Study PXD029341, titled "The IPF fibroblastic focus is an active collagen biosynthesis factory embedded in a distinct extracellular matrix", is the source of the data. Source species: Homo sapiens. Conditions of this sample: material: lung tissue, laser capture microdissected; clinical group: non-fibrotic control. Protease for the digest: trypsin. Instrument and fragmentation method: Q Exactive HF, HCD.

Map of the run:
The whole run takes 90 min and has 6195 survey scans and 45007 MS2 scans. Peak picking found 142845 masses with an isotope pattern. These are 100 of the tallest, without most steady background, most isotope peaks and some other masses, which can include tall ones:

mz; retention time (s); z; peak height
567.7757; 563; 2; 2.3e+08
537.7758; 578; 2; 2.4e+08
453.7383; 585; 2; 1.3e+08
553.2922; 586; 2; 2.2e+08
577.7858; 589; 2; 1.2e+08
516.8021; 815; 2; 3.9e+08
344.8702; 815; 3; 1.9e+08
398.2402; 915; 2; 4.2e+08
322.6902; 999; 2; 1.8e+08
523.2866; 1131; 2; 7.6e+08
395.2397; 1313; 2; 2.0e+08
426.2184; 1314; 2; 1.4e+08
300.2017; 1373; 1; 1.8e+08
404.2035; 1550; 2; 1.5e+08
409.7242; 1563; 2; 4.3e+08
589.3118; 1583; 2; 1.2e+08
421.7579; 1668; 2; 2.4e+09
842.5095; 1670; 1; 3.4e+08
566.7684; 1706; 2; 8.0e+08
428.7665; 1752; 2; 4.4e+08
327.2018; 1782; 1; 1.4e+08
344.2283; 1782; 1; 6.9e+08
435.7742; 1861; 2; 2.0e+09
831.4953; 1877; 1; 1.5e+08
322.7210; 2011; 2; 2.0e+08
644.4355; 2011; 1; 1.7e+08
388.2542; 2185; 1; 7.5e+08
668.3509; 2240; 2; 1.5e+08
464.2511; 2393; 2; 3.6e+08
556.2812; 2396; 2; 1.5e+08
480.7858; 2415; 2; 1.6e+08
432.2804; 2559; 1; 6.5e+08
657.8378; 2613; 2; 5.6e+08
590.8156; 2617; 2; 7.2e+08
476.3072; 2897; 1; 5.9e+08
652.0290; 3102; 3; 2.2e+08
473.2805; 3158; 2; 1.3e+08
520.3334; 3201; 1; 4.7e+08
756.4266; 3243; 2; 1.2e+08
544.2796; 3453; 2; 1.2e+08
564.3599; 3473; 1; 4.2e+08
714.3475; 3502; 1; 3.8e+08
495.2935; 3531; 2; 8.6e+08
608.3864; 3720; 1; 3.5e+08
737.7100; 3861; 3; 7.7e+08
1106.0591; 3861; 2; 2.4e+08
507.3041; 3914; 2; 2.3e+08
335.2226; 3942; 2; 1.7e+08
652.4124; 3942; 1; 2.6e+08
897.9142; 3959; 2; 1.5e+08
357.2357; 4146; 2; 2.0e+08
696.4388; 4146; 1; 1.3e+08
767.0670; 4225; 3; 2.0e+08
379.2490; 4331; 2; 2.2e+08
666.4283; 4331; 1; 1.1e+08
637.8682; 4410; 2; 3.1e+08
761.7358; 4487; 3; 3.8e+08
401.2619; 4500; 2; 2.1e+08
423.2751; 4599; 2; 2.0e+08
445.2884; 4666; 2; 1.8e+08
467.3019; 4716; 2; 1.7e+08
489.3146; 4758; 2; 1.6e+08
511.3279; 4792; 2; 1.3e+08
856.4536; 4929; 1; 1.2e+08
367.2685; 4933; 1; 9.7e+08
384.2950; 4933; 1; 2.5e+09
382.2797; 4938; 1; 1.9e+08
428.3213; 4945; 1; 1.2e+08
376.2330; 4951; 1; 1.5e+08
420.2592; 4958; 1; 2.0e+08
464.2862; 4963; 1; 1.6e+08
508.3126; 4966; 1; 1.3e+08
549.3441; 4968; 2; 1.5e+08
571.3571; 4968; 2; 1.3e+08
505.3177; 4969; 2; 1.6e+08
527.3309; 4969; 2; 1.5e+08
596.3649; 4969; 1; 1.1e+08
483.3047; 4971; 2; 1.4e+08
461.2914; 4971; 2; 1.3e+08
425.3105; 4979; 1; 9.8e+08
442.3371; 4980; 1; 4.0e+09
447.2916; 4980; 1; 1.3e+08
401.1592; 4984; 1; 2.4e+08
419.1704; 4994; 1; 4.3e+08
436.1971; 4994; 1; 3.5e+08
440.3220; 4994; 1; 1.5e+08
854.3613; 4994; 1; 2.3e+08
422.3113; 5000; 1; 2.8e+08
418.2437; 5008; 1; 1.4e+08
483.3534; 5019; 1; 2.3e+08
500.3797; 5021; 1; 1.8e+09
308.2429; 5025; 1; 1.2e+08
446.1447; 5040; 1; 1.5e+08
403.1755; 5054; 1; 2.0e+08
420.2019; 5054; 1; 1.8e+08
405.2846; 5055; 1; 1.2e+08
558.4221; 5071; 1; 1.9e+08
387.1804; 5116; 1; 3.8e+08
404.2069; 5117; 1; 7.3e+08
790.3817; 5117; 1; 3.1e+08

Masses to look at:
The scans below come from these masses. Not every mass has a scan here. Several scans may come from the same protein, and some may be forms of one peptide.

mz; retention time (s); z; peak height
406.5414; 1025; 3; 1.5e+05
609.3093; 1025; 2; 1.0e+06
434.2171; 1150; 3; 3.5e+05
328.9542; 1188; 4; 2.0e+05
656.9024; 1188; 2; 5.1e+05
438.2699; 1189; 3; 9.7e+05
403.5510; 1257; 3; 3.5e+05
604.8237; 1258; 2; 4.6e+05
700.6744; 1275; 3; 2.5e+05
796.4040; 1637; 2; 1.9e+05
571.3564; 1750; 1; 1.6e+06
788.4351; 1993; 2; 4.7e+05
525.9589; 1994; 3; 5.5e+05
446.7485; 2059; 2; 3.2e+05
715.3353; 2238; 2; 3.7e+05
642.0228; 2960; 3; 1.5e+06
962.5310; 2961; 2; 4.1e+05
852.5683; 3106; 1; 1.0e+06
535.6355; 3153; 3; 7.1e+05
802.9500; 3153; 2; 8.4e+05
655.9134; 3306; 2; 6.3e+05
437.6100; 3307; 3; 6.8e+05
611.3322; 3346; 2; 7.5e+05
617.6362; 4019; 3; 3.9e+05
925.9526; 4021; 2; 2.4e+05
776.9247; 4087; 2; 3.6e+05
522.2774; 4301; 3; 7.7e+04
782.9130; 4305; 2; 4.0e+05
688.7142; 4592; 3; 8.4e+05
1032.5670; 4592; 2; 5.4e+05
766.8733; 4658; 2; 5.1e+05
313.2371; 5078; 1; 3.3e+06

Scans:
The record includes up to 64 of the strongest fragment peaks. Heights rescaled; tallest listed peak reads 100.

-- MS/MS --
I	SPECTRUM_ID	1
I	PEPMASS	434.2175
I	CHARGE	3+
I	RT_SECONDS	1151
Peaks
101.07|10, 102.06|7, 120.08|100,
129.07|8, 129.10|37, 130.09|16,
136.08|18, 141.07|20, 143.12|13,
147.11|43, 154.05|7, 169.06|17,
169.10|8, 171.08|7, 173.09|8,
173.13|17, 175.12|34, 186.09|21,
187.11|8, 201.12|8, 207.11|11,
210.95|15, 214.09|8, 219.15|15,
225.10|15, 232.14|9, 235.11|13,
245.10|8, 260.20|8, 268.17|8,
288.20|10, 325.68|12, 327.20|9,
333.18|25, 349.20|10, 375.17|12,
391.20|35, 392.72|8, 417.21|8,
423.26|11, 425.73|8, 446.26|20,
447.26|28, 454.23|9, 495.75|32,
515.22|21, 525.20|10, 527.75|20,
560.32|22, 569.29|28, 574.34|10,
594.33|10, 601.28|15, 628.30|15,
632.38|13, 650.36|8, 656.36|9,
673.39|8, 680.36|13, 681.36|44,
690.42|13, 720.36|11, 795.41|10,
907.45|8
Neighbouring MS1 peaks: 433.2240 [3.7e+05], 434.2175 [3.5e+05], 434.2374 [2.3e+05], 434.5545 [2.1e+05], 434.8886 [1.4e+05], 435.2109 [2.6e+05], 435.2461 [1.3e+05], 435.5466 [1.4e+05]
Annotation: y1 +R 175.12; y2 +G 232.14; y5 +FK(me)E 650.36; y5^2 325.68; y7 +QE 907.45; y7^2 454.23; y8^2 +M(ox) 527.75; y9^2 +F 601.28; y8-64^2 495.75; y9-64^2 569.29; a2 219.15; imm(Q) 101.07; imm(E) 102.06; imm(F) 120.08
Proposed sequence: VFM(ox)QEFK(me)EGR
Certainty: low, 60%
Could also be: VFM(ox)QEFKE(me)GR, very low, 10%
From: Actin-related protein 2/3 complex subunit 2 (ARPC2, O15144), if the peptide is right

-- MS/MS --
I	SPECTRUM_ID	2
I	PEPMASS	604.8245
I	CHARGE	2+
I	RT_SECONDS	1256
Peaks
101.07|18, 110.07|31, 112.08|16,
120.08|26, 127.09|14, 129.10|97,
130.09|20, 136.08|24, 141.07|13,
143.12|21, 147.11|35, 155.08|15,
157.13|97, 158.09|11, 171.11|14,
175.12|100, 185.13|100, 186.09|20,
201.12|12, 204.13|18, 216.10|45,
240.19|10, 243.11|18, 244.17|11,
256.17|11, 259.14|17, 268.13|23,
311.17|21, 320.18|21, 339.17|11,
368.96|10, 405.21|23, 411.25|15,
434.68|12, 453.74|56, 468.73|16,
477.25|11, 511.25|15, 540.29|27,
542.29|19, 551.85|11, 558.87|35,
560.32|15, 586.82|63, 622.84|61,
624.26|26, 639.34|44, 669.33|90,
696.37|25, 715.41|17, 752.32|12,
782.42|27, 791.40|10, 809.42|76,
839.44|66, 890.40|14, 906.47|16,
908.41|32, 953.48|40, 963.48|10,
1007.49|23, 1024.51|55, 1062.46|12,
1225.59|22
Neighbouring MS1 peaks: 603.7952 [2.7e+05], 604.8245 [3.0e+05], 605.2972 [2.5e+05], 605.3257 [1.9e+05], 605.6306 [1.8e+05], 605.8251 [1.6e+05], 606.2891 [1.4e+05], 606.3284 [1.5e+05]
Annotation: y1 +R 175.12; y3 +VH 411.25; y4 +E 540.29; y5 +E 669.33; y6 +I 782.42; y7 +G 839.44; y8 +N 953.48; y8^2 477.25; y9 +A 1024.51; b2 +AL 185.13; b3 +A 256.17; y1-17 158.09; y8-17^2 468.73; y9-17 1007.49; a2 157.13; int. ANG 243.11; imm(H) 110.07
Proposed sequence: ALANGIEEVHR
Certainty: high, 99%
From: Apolipoprotein L3 (APOL3, O95236)

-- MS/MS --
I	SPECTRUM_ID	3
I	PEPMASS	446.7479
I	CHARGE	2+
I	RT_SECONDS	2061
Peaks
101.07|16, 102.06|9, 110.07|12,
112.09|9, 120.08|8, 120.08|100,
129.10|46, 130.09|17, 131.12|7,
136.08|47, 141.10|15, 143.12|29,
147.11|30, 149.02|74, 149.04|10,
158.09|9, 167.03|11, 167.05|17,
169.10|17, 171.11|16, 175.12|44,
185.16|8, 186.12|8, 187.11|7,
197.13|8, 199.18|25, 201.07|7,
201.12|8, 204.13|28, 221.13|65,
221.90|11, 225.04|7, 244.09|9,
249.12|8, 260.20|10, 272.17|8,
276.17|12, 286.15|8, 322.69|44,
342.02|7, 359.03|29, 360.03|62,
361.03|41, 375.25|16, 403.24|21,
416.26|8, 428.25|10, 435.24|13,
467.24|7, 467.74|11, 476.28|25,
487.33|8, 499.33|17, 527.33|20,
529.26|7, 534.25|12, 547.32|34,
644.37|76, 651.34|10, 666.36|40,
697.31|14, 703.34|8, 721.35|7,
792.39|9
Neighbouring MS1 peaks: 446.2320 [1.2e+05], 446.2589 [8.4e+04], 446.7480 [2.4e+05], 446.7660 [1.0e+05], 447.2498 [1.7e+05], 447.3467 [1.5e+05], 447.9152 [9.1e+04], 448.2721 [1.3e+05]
Annotation: y1 +R 175.12; y2 +T 276.17; y4 +LS 476.28; y5 +A 547.32; y6 +P 644.37; y6^2 322.69; b2 +TF 249.12; y1-17 158.09; a2 221.13; imm(R-17) 112.09; imm(F) 120.08
Proposed sequence: TFPALSTR
Certainty: high, 99%
From: Neuropilin-1 (NRP1, O14786)

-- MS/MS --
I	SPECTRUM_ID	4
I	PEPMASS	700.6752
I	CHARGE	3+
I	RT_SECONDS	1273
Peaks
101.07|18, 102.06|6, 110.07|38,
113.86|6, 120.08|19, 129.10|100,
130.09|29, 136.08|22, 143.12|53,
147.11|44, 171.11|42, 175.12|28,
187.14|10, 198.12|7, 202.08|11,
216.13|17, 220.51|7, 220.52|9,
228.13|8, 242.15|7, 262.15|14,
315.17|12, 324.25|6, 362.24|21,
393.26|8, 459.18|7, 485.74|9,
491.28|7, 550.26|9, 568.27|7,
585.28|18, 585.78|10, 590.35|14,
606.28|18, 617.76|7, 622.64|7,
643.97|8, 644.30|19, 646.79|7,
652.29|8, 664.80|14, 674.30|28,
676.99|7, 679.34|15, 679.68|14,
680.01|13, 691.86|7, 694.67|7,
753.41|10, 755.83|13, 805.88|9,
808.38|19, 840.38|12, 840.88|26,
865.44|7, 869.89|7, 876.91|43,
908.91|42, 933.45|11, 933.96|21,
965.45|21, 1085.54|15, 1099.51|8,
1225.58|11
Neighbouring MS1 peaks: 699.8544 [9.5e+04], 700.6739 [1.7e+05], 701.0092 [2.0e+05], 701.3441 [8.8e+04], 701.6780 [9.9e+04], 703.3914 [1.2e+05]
Annotation: y1 +K 147.11; y3 +SK 362.24; y4 +E 491.28; y5 +V 590.35; y6 +Y 753.41; y13^2 840.38; y14^2 +H 908.91; y14^3 606.28; y15^2 +I 965.45; y15^3 643.97; y16^3 +V 676.99; b2 +AV 171.11; b8^2 485.74; b9 +E 1099.51; b9^2 550.26; b11^2 +TM(ox) 674.30; b12^2 +Y 755.83; b14^2 +VE 869.89; y1-18 129.10; y1-17 130.09; y13-64^2 808.38; y14-64^2 876.91; y15-64^2 933.45; a2 143.12; p-64^3 679.34; p-18^3 694.67; int. SK-18 198.12; int. SK 216.13; imm(E) 102.06; imm(H) 110.07; imm(Y) 136.08; y15-64^2 M+1 933.96
Proposed sequence: AVIHYRDDETM(ox)YVESKK
Certainty: high, 99%
From: Actin-related protein 2/3 complex subunit 2 (ARPC2, O15144)

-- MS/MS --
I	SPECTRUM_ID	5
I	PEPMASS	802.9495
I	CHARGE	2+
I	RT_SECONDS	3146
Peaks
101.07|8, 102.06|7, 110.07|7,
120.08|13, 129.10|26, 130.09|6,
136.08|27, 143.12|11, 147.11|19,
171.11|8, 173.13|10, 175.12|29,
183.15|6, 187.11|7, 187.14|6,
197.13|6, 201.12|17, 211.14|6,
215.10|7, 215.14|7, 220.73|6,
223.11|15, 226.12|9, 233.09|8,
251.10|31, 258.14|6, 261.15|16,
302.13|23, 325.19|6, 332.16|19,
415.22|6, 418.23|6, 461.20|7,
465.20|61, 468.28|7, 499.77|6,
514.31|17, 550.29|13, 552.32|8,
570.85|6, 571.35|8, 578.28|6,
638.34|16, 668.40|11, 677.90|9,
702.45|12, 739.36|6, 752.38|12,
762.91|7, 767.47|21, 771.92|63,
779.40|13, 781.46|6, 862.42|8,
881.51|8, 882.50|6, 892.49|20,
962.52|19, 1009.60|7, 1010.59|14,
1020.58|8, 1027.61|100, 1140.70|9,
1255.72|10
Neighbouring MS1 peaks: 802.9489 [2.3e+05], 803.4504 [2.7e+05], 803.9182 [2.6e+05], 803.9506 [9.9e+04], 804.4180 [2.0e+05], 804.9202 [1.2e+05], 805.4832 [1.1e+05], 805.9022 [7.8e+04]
Annotation: y1 +K 147.11; y2 +N 261.15; y6 702.45; y9 +PLD 1027.61; y9^2 514.31; y10 +I 1140.70; y10^2 570.85; y11 +D 1255.72; y12^2 +V 677.90; b2 +YS 251.10; b4 +VD 465.20; b5 +I 578.28; y1-18 129.10; y1-17 130.09; y9-18 1009.60; y9-17 1010.59; b2-18 233.09; b3-18 332.16; a2 223.11; a5 550.29; int. TV-28 173.13; int. IP-28 183.15; int. SV 187.11; int. TV 201.12; int. IP 211.14; int. VD 215.10; int. DK(me) 258.14; int. SVD 302.13; int. SVDI 415.22; int. PLDK(me) 468.28; int. PLDK(me)TV 668.40; imm(Y) 136.08; y10^2 M+1 571.35
Proposed sequence: YSVDIPLDK(me)TVVNK
Certainty: fairly high, 85%
From: Large ribosomal subunit protein eL27 (RPL27, P61353)

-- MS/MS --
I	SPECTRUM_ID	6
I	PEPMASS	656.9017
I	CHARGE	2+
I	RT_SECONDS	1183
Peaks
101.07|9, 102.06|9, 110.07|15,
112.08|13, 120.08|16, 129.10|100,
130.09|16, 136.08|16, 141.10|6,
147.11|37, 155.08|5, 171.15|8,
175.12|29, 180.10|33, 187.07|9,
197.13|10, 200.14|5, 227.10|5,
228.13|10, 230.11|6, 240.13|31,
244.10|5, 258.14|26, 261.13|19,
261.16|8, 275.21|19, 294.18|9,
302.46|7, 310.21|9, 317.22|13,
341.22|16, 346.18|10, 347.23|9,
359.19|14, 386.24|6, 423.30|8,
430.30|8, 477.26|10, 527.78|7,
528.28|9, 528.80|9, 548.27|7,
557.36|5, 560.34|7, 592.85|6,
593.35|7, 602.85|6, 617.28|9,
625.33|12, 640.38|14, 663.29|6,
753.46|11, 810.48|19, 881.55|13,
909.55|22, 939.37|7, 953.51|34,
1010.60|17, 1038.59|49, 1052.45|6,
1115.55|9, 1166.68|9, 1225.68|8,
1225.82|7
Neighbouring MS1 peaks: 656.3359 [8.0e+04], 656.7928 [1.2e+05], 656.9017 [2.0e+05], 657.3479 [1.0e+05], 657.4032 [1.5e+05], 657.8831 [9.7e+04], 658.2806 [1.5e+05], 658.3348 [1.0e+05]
Annotation: y1 +K 147.11; y2 +K 275.21; y5 +GVE 560.34; b6 640.38; b7 +L 753.46; b8 +G 810.48; b9 +V 909.55; b10 +E 1038.59; b11 +K 1166.68; y1-18 129.10; y1-17 130.09; y3-18 386.24; a9 881.55; a10 1010.60; imm(E) 102.06
Proposed sequence: GRDIVVLGVEKK
Certainty: high, 99%
From: Proteasome subunit alpha type-7 (PSMA7, O14818)

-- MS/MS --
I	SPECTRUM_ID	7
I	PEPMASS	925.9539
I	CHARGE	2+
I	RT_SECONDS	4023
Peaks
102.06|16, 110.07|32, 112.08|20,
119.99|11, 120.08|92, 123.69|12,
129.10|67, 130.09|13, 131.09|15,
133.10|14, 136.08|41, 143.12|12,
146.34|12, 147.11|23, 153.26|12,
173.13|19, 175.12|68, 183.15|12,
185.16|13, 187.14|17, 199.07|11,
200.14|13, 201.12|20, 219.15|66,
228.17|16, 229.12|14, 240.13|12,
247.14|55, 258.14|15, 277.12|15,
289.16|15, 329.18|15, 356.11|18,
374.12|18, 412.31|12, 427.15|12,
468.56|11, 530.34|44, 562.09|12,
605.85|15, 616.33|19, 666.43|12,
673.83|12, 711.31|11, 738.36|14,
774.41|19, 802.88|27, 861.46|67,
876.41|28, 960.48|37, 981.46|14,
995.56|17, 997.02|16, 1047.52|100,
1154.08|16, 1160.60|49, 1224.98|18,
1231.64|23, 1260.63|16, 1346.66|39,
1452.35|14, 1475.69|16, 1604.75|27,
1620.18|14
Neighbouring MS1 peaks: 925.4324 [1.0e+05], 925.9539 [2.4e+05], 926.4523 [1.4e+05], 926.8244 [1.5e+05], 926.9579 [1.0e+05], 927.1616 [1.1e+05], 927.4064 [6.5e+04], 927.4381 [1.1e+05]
Annotation: y1 +R 175.12; y2 +N 289.16; y4 +KL 530.34; y6 +ED 774.41; y7 +W 960.48; y8 +S 1047.52; y9 +L 1160.60; y10 +A 1231.64; y10^2 616.33; y11 +D 1346.66; y11^2 673.83; y12^2 +E 738.36; y13 +E 1604.75; y13^2 802.88; y14^2 +F 876.41; b2 +VF 247.14; a2 219.15; int. LS-28 173.13; int. LS 201.12; int. FE 277.12; int. EED-18 356.11; int. EED 374.12; imm(E) 102.06; imm(F) 120.08
Proposed sequence: VFEEDALSWEDKLNR
Certainty: high, 99%
From: Cytoplasmic dynein 1 heavy chain 1 (DYNC1H1, Q14204)

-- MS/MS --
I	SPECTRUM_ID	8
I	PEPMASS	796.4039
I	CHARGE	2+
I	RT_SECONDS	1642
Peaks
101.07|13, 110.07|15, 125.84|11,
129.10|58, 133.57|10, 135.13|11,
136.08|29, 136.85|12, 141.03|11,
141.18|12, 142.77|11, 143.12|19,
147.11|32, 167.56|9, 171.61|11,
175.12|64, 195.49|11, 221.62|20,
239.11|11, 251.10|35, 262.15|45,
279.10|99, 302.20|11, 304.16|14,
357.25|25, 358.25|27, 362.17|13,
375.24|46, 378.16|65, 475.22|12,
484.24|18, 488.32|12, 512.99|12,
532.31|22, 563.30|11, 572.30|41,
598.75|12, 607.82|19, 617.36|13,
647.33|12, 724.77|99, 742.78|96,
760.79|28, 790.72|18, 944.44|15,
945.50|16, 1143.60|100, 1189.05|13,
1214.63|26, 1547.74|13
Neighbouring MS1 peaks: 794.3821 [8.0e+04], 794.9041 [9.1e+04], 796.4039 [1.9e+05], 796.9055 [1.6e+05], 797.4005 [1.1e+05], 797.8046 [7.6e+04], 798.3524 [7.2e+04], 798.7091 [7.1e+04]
Annotation: y1 +K 147.11; y4 +QK(me)D 532.31; y5 +D 647.33; y8 +ANL 945.50; y10 +PT 1143.60; y10^2 572.30; y11 +A 1214.63; y11^2 607.82; b2 +DY 279.10; b3 +V 378.16; y1-18 129.10; y10-18^2 563.30; a2 251.10; imm(Q) 101.07; imm(Y) 136.08
Proposed sequence: DYVAPTANLDQK(me)DK
Certainty: medium, 75%
Could also be: DYVAPTANLDQKD(me)K, very low, 10%
From: Staphylococcal nuclease domain-containing protein 1 (SND1, Q7KZF4)

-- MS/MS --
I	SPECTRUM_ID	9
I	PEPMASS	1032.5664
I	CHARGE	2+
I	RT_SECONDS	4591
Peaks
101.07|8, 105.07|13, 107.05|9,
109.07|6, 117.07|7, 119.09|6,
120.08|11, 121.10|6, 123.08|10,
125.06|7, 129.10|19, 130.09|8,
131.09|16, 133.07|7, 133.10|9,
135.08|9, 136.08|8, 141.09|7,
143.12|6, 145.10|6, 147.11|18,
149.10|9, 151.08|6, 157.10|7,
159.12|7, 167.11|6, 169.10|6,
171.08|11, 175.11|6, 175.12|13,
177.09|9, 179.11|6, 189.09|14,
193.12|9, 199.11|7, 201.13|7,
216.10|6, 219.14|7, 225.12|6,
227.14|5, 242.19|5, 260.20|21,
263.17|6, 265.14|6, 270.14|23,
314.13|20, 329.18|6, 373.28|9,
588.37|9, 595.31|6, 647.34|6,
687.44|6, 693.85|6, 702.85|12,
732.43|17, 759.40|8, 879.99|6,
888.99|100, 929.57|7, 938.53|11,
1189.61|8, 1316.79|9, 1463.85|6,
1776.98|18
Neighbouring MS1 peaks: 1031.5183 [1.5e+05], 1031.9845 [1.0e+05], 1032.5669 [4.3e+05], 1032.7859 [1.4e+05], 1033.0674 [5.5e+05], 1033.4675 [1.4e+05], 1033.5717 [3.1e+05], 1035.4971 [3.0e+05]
Annotation: y1 +K 147.11; y2 +L 260.20; y3 +L 373.28; y5 +SQ 588.37; y6 +V 687.44; y8 +IE 929.57; y12 1316.79; y13 +F 1463.85; y13^2 732.43; y16 +PTD 1776.98; y16^2 888.99; y17^2 +V 938.53; b2 +ST 189.09; y1-18 129.10; y1-17 130.09; y2-18 242.19; y16-18^2 879.99; b2-18 171.08; b3-18 270.14; int. PT 199.11; int. SQ 216.10; int. PTD 314.13; int. SQL 329.18; imm(Q) 101.07; imm(F) 120.08
Proposed sequence: STVPTDFSSAK(me)IEVSQLLK
Certainty: fairly high, 85%
From: Leukocyte surface antigen CD47 (CD47, Q08722)

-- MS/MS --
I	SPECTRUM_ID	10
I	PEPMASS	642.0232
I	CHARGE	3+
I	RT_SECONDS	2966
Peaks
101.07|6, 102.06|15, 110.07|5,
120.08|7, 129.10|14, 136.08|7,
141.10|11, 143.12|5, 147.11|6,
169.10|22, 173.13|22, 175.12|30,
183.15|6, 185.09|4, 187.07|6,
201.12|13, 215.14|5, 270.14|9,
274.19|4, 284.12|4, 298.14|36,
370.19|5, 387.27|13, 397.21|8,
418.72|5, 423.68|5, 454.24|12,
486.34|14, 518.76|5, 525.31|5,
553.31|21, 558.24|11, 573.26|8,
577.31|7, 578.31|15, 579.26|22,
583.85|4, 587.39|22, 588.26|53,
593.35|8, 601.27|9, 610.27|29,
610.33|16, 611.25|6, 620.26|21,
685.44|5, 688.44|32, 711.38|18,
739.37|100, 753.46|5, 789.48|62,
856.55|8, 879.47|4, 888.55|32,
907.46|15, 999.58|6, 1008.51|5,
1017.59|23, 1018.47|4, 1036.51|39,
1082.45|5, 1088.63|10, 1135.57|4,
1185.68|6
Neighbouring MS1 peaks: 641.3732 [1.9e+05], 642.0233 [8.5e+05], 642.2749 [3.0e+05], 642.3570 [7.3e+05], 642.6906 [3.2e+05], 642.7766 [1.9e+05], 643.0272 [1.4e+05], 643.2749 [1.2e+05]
Annotation: y1 +R 175.12; y2 +V 274.19; y3 +L 387.27; y4 +V 486.34; y5 +T 587.39; y6 +T 688.44; y7 +T 789.48; y8 +V 888.55; y9 +E 1017.59; y10 +A 1088.63; y11 +P 1185.68; y11^2 593.35; b4 454.24; b5 +V 553.31; b6 +G 610.33; b7 +E 739.37; b7^2 370.19; b8^2 +P 418.72; b9 +A 907.46; b10 +E 1036.51; b10^2 518.76; b11 +V 1135.57; y9-18 999.58; a5 525.31; a7 711.38; a9 879.47; a10 1008.51; int. PA-28 141.10; int. PA 169.10; int. VT-28 173.13; int. GE 187.07; int. VT 201.12; int. GEP 284.12; int. EPA 298.14; int. EPAV 397.21; imm(E) 102.06
Proposed sequence: REPAVGEPAEVTTTVLVR
Certainty: high, 99%
From: Intercellular adhesion molecule 1 (ICAM1, P05362)

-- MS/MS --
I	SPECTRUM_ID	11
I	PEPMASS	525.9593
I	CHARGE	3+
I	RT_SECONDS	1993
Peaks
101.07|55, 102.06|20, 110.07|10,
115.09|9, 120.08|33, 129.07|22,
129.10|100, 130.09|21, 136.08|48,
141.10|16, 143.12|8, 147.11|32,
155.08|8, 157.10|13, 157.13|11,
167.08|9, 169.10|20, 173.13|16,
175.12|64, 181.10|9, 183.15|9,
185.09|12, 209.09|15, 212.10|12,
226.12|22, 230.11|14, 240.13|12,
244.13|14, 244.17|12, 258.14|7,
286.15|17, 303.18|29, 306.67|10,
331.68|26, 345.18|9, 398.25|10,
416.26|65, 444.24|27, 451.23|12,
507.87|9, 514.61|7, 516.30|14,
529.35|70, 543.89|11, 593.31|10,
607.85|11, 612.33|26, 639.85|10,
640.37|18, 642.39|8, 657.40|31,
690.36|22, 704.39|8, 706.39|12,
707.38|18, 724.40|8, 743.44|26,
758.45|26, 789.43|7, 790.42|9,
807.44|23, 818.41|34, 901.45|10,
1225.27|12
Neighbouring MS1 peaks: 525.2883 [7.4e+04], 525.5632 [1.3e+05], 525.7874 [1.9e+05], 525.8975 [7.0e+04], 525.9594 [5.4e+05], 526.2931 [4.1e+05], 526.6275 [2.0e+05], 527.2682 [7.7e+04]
Annotation: y1 +R 175.12; y2 +Q 303.18; y3 +I 416.26; y4 +L 529.35; y5 +Q 657.40; y6 +T 758.45; y11^2 724.40; b2 +GA 129.07; b4 +IR 398.25; b6 +EY 690.36; b7 +Q 818.41; y2-17 286.15; y5-17 640.37; b8-18 901.45; b8-18^2 451.23; a2 101.07; a7 790.42; int. QT-18 212.10; int. QT 230.11; imm(E) 102.06; imm(Y) 136.08
Proposed sequence: GAIREYQTQLIQR
Certainty: high, 99%
From: Cytoplasmic dynein 1 heavy chain 1 (DYNC1H1, Q14204)

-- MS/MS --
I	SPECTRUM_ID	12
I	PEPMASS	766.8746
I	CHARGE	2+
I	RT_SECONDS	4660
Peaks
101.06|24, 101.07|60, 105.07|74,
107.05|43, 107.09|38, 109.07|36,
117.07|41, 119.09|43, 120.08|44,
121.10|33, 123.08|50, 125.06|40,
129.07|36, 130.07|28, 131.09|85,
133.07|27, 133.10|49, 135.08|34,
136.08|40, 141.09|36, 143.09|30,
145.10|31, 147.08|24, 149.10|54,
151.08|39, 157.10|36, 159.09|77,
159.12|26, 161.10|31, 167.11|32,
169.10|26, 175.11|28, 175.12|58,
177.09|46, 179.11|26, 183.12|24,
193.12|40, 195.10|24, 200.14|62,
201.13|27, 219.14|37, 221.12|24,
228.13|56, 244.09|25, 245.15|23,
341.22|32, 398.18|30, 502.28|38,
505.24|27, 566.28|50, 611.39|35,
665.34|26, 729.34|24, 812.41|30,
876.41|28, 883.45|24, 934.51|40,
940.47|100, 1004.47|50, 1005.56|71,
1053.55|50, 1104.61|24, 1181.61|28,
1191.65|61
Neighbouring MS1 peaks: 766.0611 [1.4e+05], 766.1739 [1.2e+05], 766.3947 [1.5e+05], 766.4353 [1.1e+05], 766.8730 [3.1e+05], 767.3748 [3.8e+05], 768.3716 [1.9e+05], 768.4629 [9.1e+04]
Annotation: y1 +R 175.12; y4 +PFM(ox) 566.28; y5 +Y 729.34; y6 +F 876.41; y8 +GA 1004.47; y4-64 502.28; y5-64 665.34; y6-64 812.41; y7-64 883.45; y8-64 940.47; y9-64 1053.55; y10-64 1181.61; b3-18 398.18; imm(Q) 101.07; imm(F) 120.08; imm(Y) 136.08; imm(W) 159.09
Proposed sequence: WTQLGAFYPFM(ox)R
Certainty: fairly high, 90%
From: Lysosomal alpha-glucosidase (GAA, P10253)

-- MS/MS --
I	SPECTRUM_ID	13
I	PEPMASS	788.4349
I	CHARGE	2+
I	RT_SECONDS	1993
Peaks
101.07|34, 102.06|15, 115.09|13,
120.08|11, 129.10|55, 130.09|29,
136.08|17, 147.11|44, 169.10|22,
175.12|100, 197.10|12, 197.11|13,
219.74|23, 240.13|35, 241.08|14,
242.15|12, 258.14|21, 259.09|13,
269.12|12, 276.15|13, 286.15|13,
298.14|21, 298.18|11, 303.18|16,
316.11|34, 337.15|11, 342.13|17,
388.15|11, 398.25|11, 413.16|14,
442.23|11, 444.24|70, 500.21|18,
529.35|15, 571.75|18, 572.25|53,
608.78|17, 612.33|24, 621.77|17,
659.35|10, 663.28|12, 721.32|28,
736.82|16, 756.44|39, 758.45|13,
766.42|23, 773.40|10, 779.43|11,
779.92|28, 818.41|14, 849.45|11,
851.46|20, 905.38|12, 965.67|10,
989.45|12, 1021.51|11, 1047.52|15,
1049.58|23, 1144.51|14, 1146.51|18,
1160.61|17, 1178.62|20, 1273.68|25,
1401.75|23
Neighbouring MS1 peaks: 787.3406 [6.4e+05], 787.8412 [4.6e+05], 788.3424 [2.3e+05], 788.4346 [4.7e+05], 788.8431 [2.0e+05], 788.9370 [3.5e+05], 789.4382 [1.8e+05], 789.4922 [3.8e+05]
The same neutral mass as scan 11, in a different charge state and at about the same time. Shared peaks include that scan's b4, b7, y1, y2, y4 and y6.
Annotation: y1 +R 175.12; y2 +Q 303.18; y4 +LI 529.35; y6 +TQ 758.45; y8 +YQ 1049.58; y9 +E 1178.62; b3 +GAI 242.15; b4 +R 398.25; b7 +EYQ 818.41; b9 +TQ 1047.52; b10 +L 1160.61; b11 +I 1273.68; b12 +Q 1401.75; y2-17 286.15; y10-17^2 659.35; a2 101.07; p-18^2 779.43; p-17^2 779.92; imm(E) 102.06; imm(Y) 136.08
Proposed sequence: GAIREYQTQLIQR
Certainty: high, 99%
From: Cytoplasmic dynein 1 heavy chain 1 (DYNC1H1, Q14204)

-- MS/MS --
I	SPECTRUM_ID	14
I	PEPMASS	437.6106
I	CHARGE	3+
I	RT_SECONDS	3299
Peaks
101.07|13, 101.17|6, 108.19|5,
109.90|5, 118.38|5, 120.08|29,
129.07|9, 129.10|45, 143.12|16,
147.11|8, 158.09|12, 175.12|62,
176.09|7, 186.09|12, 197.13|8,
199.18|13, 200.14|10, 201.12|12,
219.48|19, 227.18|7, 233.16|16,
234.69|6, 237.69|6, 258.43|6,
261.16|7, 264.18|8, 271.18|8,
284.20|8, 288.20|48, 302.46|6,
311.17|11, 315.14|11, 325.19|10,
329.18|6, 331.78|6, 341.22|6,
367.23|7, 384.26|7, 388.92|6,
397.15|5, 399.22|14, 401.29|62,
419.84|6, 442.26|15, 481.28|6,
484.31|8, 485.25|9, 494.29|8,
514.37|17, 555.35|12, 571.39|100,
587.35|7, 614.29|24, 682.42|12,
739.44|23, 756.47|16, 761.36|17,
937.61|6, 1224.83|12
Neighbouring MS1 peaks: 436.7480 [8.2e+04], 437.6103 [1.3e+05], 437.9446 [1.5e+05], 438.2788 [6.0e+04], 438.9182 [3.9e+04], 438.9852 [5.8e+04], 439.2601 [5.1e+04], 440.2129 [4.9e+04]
Annotation: y1 +R 175.12; y2 +L 288.20; y3 +L 401.29; y4 +L 514.37; y5 +G 571.39; y7 +GQ 756.47; b2 +AK 200.14; b3 +E 329.18; b4 +L 442.26; b5 +L 555.35; y1-17 158.09; y2-17 271.18; y3-17 384.26; y6-17 682.42; y7-17 739.44; b3-18 311.17; int. GQ 186.09; int. LL-28 199.18; int. LL 227.18; int. LLG 284.20; int. KELL 484.31; imm(Q) 101.07
Proposed sequence: AKELLGQGLLLR
Certainty: high, 98%
From: Eukaryotic translation initiation factor 3 subunit C-like protein (EIF3CL, B5ME19) (or a close relative)

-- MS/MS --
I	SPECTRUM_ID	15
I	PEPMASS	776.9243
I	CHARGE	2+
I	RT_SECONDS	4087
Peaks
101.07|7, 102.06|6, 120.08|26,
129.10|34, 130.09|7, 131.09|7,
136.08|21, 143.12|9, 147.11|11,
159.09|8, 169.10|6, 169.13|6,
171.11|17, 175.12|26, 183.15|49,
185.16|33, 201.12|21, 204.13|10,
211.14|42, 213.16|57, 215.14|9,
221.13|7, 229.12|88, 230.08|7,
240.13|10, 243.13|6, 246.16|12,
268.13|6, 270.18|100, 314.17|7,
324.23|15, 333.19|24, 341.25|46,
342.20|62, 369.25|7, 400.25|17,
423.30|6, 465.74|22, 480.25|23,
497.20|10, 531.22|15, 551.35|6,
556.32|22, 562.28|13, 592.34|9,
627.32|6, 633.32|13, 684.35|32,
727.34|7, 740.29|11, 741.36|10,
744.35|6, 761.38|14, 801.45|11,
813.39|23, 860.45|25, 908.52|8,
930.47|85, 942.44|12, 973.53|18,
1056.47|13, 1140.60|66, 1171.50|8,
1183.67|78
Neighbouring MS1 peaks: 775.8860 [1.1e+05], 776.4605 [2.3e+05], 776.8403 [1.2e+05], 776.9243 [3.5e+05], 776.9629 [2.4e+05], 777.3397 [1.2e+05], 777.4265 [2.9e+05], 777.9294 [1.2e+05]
Annotation: y1 +K 147.11; y2 +G 204.13; y4 +PV 400.25; y8 930.47; y8^2 465.74; y10 +PL 1140.60; b2 +VE 229.12; b3 +L 342.20; y1-18 129.10; y1-17 130.09; a2 201.12; int. ELA 314.17; int. PSW(diox)Q 531.22; int. PSW(diox)QPV 727.34; int. PLPSW(diox)Q 741.36; imm(Q) 101.07; imm(E) 102.06; imm(W) 159.09
Proposed sequence: VELAPLPSW(diox)QPVGK
Certainty: fairly high, 85%
From: Intercellular adhesion molecule 1 (ICAM1, P05362)

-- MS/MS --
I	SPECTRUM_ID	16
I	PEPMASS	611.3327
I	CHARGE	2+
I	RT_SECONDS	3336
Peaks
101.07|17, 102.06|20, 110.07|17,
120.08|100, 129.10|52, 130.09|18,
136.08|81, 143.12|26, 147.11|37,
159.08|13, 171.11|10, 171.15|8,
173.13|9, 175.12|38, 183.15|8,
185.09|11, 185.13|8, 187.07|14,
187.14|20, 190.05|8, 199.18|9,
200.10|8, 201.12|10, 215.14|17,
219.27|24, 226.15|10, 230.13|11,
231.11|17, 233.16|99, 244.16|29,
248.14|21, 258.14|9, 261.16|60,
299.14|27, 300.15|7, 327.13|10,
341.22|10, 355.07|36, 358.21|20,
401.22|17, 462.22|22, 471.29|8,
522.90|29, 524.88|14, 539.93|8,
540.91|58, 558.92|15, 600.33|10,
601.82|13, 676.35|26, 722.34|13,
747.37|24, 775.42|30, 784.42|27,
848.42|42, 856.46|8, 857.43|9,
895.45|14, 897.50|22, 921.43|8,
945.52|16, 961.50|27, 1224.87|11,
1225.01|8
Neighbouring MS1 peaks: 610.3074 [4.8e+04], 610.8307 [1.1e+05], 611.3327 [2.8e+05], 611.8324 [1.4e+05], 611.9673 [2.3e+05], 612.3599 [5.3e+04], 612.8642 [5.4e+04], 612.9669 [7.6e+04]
Annotation: y1 +K 147.11; y2 +P 244.16; y3 +N 358.21; y4 +I 471.29; y5 +E 600.33; y6 +M(ox) 747.37; y7 +T 848.42; y8 +L 961.50; b2 +LF 261.16; y1-18 129.10; y1-17 130.09; y2-18 226.15; y7-64 784.42; y8-64 897.50; a2 233.16; imm(E) 102.06; imm(F) 120.08
Proposed sequence: LFLTM(ox)EINPK
Certainty: high, 99%
From: Cytoplasmic dynein 1 heavy chain 1 (DYNC1H1, Q14204)

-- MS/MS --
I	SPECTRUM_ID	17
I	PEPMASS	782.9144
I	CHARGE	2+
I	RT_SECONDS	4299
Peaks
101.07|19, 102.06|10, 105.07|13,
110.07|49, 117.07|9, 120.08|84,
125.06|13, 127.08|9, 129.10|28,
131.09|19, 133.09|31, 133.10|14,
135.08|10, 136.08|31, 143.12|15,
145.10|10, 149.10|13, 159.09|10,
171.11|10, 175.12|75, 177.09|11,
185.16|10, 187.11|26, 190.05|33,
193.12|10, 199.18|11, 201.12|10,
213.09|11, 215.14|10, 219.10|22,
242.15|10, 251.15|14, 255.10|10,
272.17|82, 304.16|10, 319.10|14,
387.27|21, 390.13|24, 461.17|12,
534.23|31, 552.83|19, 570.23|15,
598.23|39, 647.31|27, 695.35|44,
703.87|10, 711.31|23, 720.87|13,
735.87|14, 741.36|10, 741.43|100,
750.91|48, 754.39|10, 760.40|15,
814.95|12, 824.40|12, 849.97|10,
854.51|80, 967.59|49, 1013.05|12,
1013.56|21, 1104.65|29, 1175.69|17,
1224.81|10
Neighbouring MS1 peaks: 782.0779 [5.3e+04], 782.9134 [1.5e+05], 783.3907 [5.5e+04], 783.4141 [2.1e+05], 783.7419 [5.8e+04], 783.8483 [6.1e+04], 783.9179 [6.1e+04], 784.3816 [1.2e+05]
Annotation: y1 +R 175.12; y3 +VL 387.27; y7 741.43; y8 +L 854.51; y9 +L 967.59; y10 +H 1104.65; y10^2 552.83; y11 +A 1175.69; b1 +(ac)-M(ox) 190.05; b2 +E 319.10; b3 +A 390.13; b4 +A 461.17; b5 +H 598.23; b6 +L 711.31; b7 +L 824.40; b2-64 255.10; b5-64 534.23; b6-64 647.31; b7-64 760.40; a5 570.23; p-64^2 750.91; int. HL 251.15; imm(E) 102.06; imm(H) 110.07
Proposed sequence: (ac)-M(ox)EAAHLLPAADVLR
Certainty: high, 99%
From: Sarcoplasmic/endoplasmic reticulum calcium ATPase 3 (ATP2A3, Q93084)

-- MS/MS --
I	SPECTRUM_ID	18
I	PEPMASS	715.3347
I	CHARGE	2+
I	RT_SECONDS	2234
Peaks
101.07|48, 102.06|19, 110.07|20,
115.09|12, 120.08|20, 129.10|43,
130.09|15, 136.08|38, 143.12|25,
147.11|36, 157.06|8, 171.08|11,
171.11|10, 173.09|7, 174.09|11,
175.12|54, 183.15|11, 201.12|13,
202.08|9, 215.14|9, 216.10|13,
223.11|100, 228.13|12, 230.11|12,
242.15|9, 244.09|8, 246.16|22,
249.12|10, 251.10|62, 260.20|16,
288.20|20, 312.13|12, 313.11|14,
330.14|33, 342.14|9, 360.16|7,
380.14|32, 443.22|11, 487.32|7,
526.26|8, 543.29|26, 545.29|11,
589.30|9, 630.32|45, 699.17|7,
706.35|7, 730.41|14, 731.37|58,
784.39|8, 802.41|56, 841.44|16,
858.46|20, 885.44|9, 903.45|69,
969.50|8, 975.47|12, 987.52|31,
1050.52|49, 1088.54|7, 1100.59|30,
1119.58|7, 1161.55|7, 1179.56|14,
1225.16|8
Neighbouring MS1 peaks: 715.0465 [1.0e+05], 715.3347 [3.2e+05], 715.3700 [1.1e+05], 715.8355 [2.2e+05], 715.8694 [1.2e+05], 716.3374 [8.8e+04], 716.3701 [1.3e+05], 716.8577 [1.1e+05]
Annotation: y1 +R 175.12; y2 +A 246.16; y5 +PAE 543.29; y6 +S 630.32; y7 +T 731.37; y8 +A 802.41; y9 +T 903.45; y10 +F 1050.52; y11 +E 1179.56; b2 +SY 251.10; b3 +E 380.14; y5-17 526.26; y8-18 784.39; y9-18 885.44; y9-18^2 443.22; y11-18 1161.55; a2 223.11; int. TA 173.09; int. FT 249.12; imm(E) 102.06; imm(F) 120.08; imm(Y) 136.08
Proposed sequence: SYEFTATSPAEAR
Certainty: high, 99%
From: Src kinase-associated phosphoprotein 1 (SKAP1, Q86WV1)
Probable second peptide in the scan: NSQLEQENNLLK [z=2] - y1 147.11; b2 202.08; y2 260.20; b3 330.14; y4 487.32; y6 730.41; y7 858.46; y8 987.52; y9 1100.59

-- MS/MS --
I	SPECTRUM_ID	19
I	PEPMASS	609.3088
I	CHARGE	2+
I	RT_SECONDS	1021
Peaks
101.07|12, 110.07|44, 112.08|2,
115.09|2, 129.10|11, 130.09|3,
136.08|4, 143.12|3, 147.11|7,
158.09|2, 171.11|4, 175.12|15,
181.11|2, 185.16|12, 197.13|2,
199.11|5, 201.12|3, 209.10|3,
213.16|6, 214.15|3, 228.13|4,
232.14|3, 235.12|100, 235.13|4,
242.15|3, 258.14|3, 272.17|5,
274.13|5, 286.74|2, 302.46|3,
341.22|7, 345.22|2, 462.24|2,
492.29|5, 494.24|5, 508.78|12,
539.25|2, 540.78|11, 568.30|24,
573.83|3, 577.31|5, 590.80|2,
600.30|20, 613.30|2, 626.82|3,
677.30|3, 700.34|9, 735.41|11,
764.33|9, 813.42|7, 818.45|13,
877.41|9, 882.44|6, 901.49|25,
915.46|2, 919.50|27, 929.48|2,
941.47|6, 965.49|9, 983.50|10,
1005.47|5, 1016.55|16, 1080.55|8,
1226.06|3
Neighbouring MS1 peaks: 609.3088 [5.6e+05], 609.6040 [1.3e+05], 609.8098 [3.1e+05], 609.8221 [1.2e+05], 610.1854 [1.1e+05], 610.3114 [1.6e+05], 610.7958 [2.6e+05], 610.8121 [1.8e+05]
Annotation: y1 +R 175.12; y2 +G 232.14; y3 +I 345.22; y4 +F 492.29; y7 +GSV 735.41; y8 +M(ox) 882.44; y9 +T 983.50; y10 +P 1080.55; y10^2 540.78; b2 +HP 235.12; y1-17 158.09; y8-64 818.45; y9-64 919.50; y9-18 965.49; y10-64 1016.55; y10-64^2 508.78; p-64^2 577.31; p-18^2 600.30; int. IG-28 143.12; int. IG 171.11; int. PT 199.11; imm(H) 110.07
Proposed sequence: HPTM(ox)GSVFIGR
Certainty: high, 99%
From: Caspase-1 (CASP1, P29466)

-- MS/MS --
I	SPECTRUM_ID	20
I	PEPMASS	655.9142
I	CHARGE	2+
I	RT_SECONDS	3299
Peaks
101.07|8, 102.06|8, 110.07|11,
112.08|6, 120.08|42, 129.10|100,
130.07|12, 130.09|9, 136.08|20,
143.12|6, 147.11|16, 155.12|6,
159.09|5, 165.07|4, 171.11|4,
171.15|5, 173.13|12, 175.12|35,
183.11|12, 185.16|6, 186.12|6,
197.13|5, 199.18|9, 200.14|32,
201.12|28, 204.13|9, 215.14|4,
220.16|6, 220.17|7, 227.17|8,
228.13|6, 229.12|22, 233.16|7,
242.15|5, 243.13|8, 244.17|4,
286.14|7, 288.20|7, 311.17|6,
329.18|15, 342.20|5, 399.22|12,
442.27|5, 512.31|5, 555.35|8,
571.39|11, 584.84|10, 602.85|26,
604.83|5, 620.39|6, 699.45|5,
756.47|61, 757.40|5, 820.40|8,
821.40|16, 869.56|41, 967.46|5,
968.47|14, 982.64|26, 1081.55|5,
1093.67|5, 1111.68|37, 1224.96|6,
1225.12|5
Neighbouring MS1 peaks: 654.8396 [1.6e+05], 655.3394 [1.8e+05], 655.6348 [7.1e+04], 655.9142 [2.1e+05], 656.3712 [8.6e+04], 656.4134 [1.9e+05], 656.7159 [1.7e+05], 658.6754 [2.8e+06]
The same neutral mass as scan 14, in a different charge state and at about the same time. Shared peaks include scan 14's b2, b3, b4, b5, y1, y2, y5 and y7.
Annotation: y1 +R 175.12; y2 +L 288.20; y5 +GLL 571.39; y6 +Q 699.45; y7 +G 756.47; y8 +L 869.56; y9 +L 982.64; y10 +E 1111.68; y11^2 +K 620.39; b2 +AK 200.14; b3 +E 329.18; b4 +L 442.27; b5 +L 555.35; b10^2 512.31; y10-18 1093.67; b2-17 183.11; b3-18 311.17; imm(Q) 101.07; imm(E) 102.06
Proposed sequence: AKELLGQGLLLR
Certainty: high, 99%
From: Eukaryotic translation initiation factor 3 subunit C-like protein (EIF3CL, B5ME19) (or a close relative)

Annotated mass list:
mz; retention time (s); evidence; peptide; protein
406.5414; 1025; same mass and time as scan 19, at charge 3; HPTM(ox)GSVFIGR; CASP1
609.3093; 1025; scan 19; HPTM(ox)GSVFIGR; CASP1
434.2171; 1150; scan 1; VFM(ox)QEFK(me)EGR (uncertain); ARPC2, if the peptide is right
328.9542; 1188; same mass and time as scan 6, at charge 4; GRDIVVLGVEKK; PSMA7
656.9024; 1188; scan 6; GRDIVVLGVEKK; PSMA7
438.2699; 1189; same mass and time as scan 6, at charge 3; GRDIVVLGVEKK; PSMA7
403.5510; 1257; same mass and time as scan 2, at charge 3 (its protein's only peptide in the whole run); ALANGIEEVHR; APOL3 (rests on one peptide)
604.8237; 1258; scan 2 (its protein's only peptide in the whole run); ALANGIEEVHR; APOL3 (rests on one peptide)
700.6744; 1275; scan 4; AVIHYRDDETM(ox)YVESKK; ARPC2
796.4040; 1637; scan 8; DYVAPTANLDQK(me)DK (site uncertain); SND1
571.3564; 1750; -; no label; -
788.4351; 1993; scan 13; GAIREYQTQLIQR; DYNC1H1
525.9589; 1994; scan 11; GAIREYQTQLIQR; DYNC1H1
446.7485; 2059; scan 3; TFPALSTR; NRP1
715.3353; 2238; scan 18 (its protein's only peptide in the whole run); SYEFTATSPAEAR; SKAP1 (rests on one peptide)
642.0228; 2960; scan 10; REPAVGEPAEVTTTVLVR; ICAM1
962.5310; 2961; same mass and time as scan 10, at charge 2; REPAVGEPAEVTTTVLVR; ICAM1
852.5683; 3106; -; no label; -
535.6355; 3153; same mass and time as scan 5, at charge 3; YSVDIPLDK(me)TVVNK; RPL27
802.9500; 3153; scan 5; YSVDIPLDK(me)TVVNK; RPL27
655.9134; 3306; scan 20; AKELLGQGLLLR; EIF3CL (or a close relative)
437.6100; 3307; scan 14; AKELLGQGLLLR; EIF3CL (or a close relative)
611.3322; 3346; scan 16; LFLTM(ox)EINPK; DYNC1H1
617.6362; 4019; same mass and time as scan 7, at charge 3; VFEEDALSWEDKLNR; DYNC1H1
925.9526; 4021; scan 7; VFEEDALSWEDKLNR; DYNC1H1
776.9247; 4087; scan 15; VELAPLPSW(diox)QPVGK; ICAM1
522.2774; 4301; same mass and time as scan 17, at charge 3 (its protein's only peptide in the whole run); (ac)-M(ox)EAAHLLPAADVLR; ATP2A3 (rests on one peptide)
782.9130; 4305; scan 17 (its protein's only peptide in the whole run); (ac)-M(ox)EAAHLLPAADVLR; ATP2A3 (rests on one peptide)
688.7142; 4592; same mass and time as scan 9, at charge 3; STVPTDFSSAK(me)IEVSQLLK; CD47
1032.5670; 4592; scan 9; STVPTDFSSAK(me)IEVSQLLK; CD47
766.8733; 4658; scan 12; WTQLGAFYPFM(ox)R; GAA
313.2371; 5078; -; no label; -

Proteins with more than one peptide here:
- Scans 7, 11, 13 and 16: 3 peptides of Cytoplasmic dynein 1 heavy chain 1 (DYNC1H1, Q14204). These scans cover residues 599-611, 1515-1529 and 4124-4133 of its 4646 residues.
- Scans 10 and 15: 2 peptides of Intercellular adhesion molecule 1 (ICAM1, P05362). These scans cover residues 116-129 and 159-176 of its 532 residues.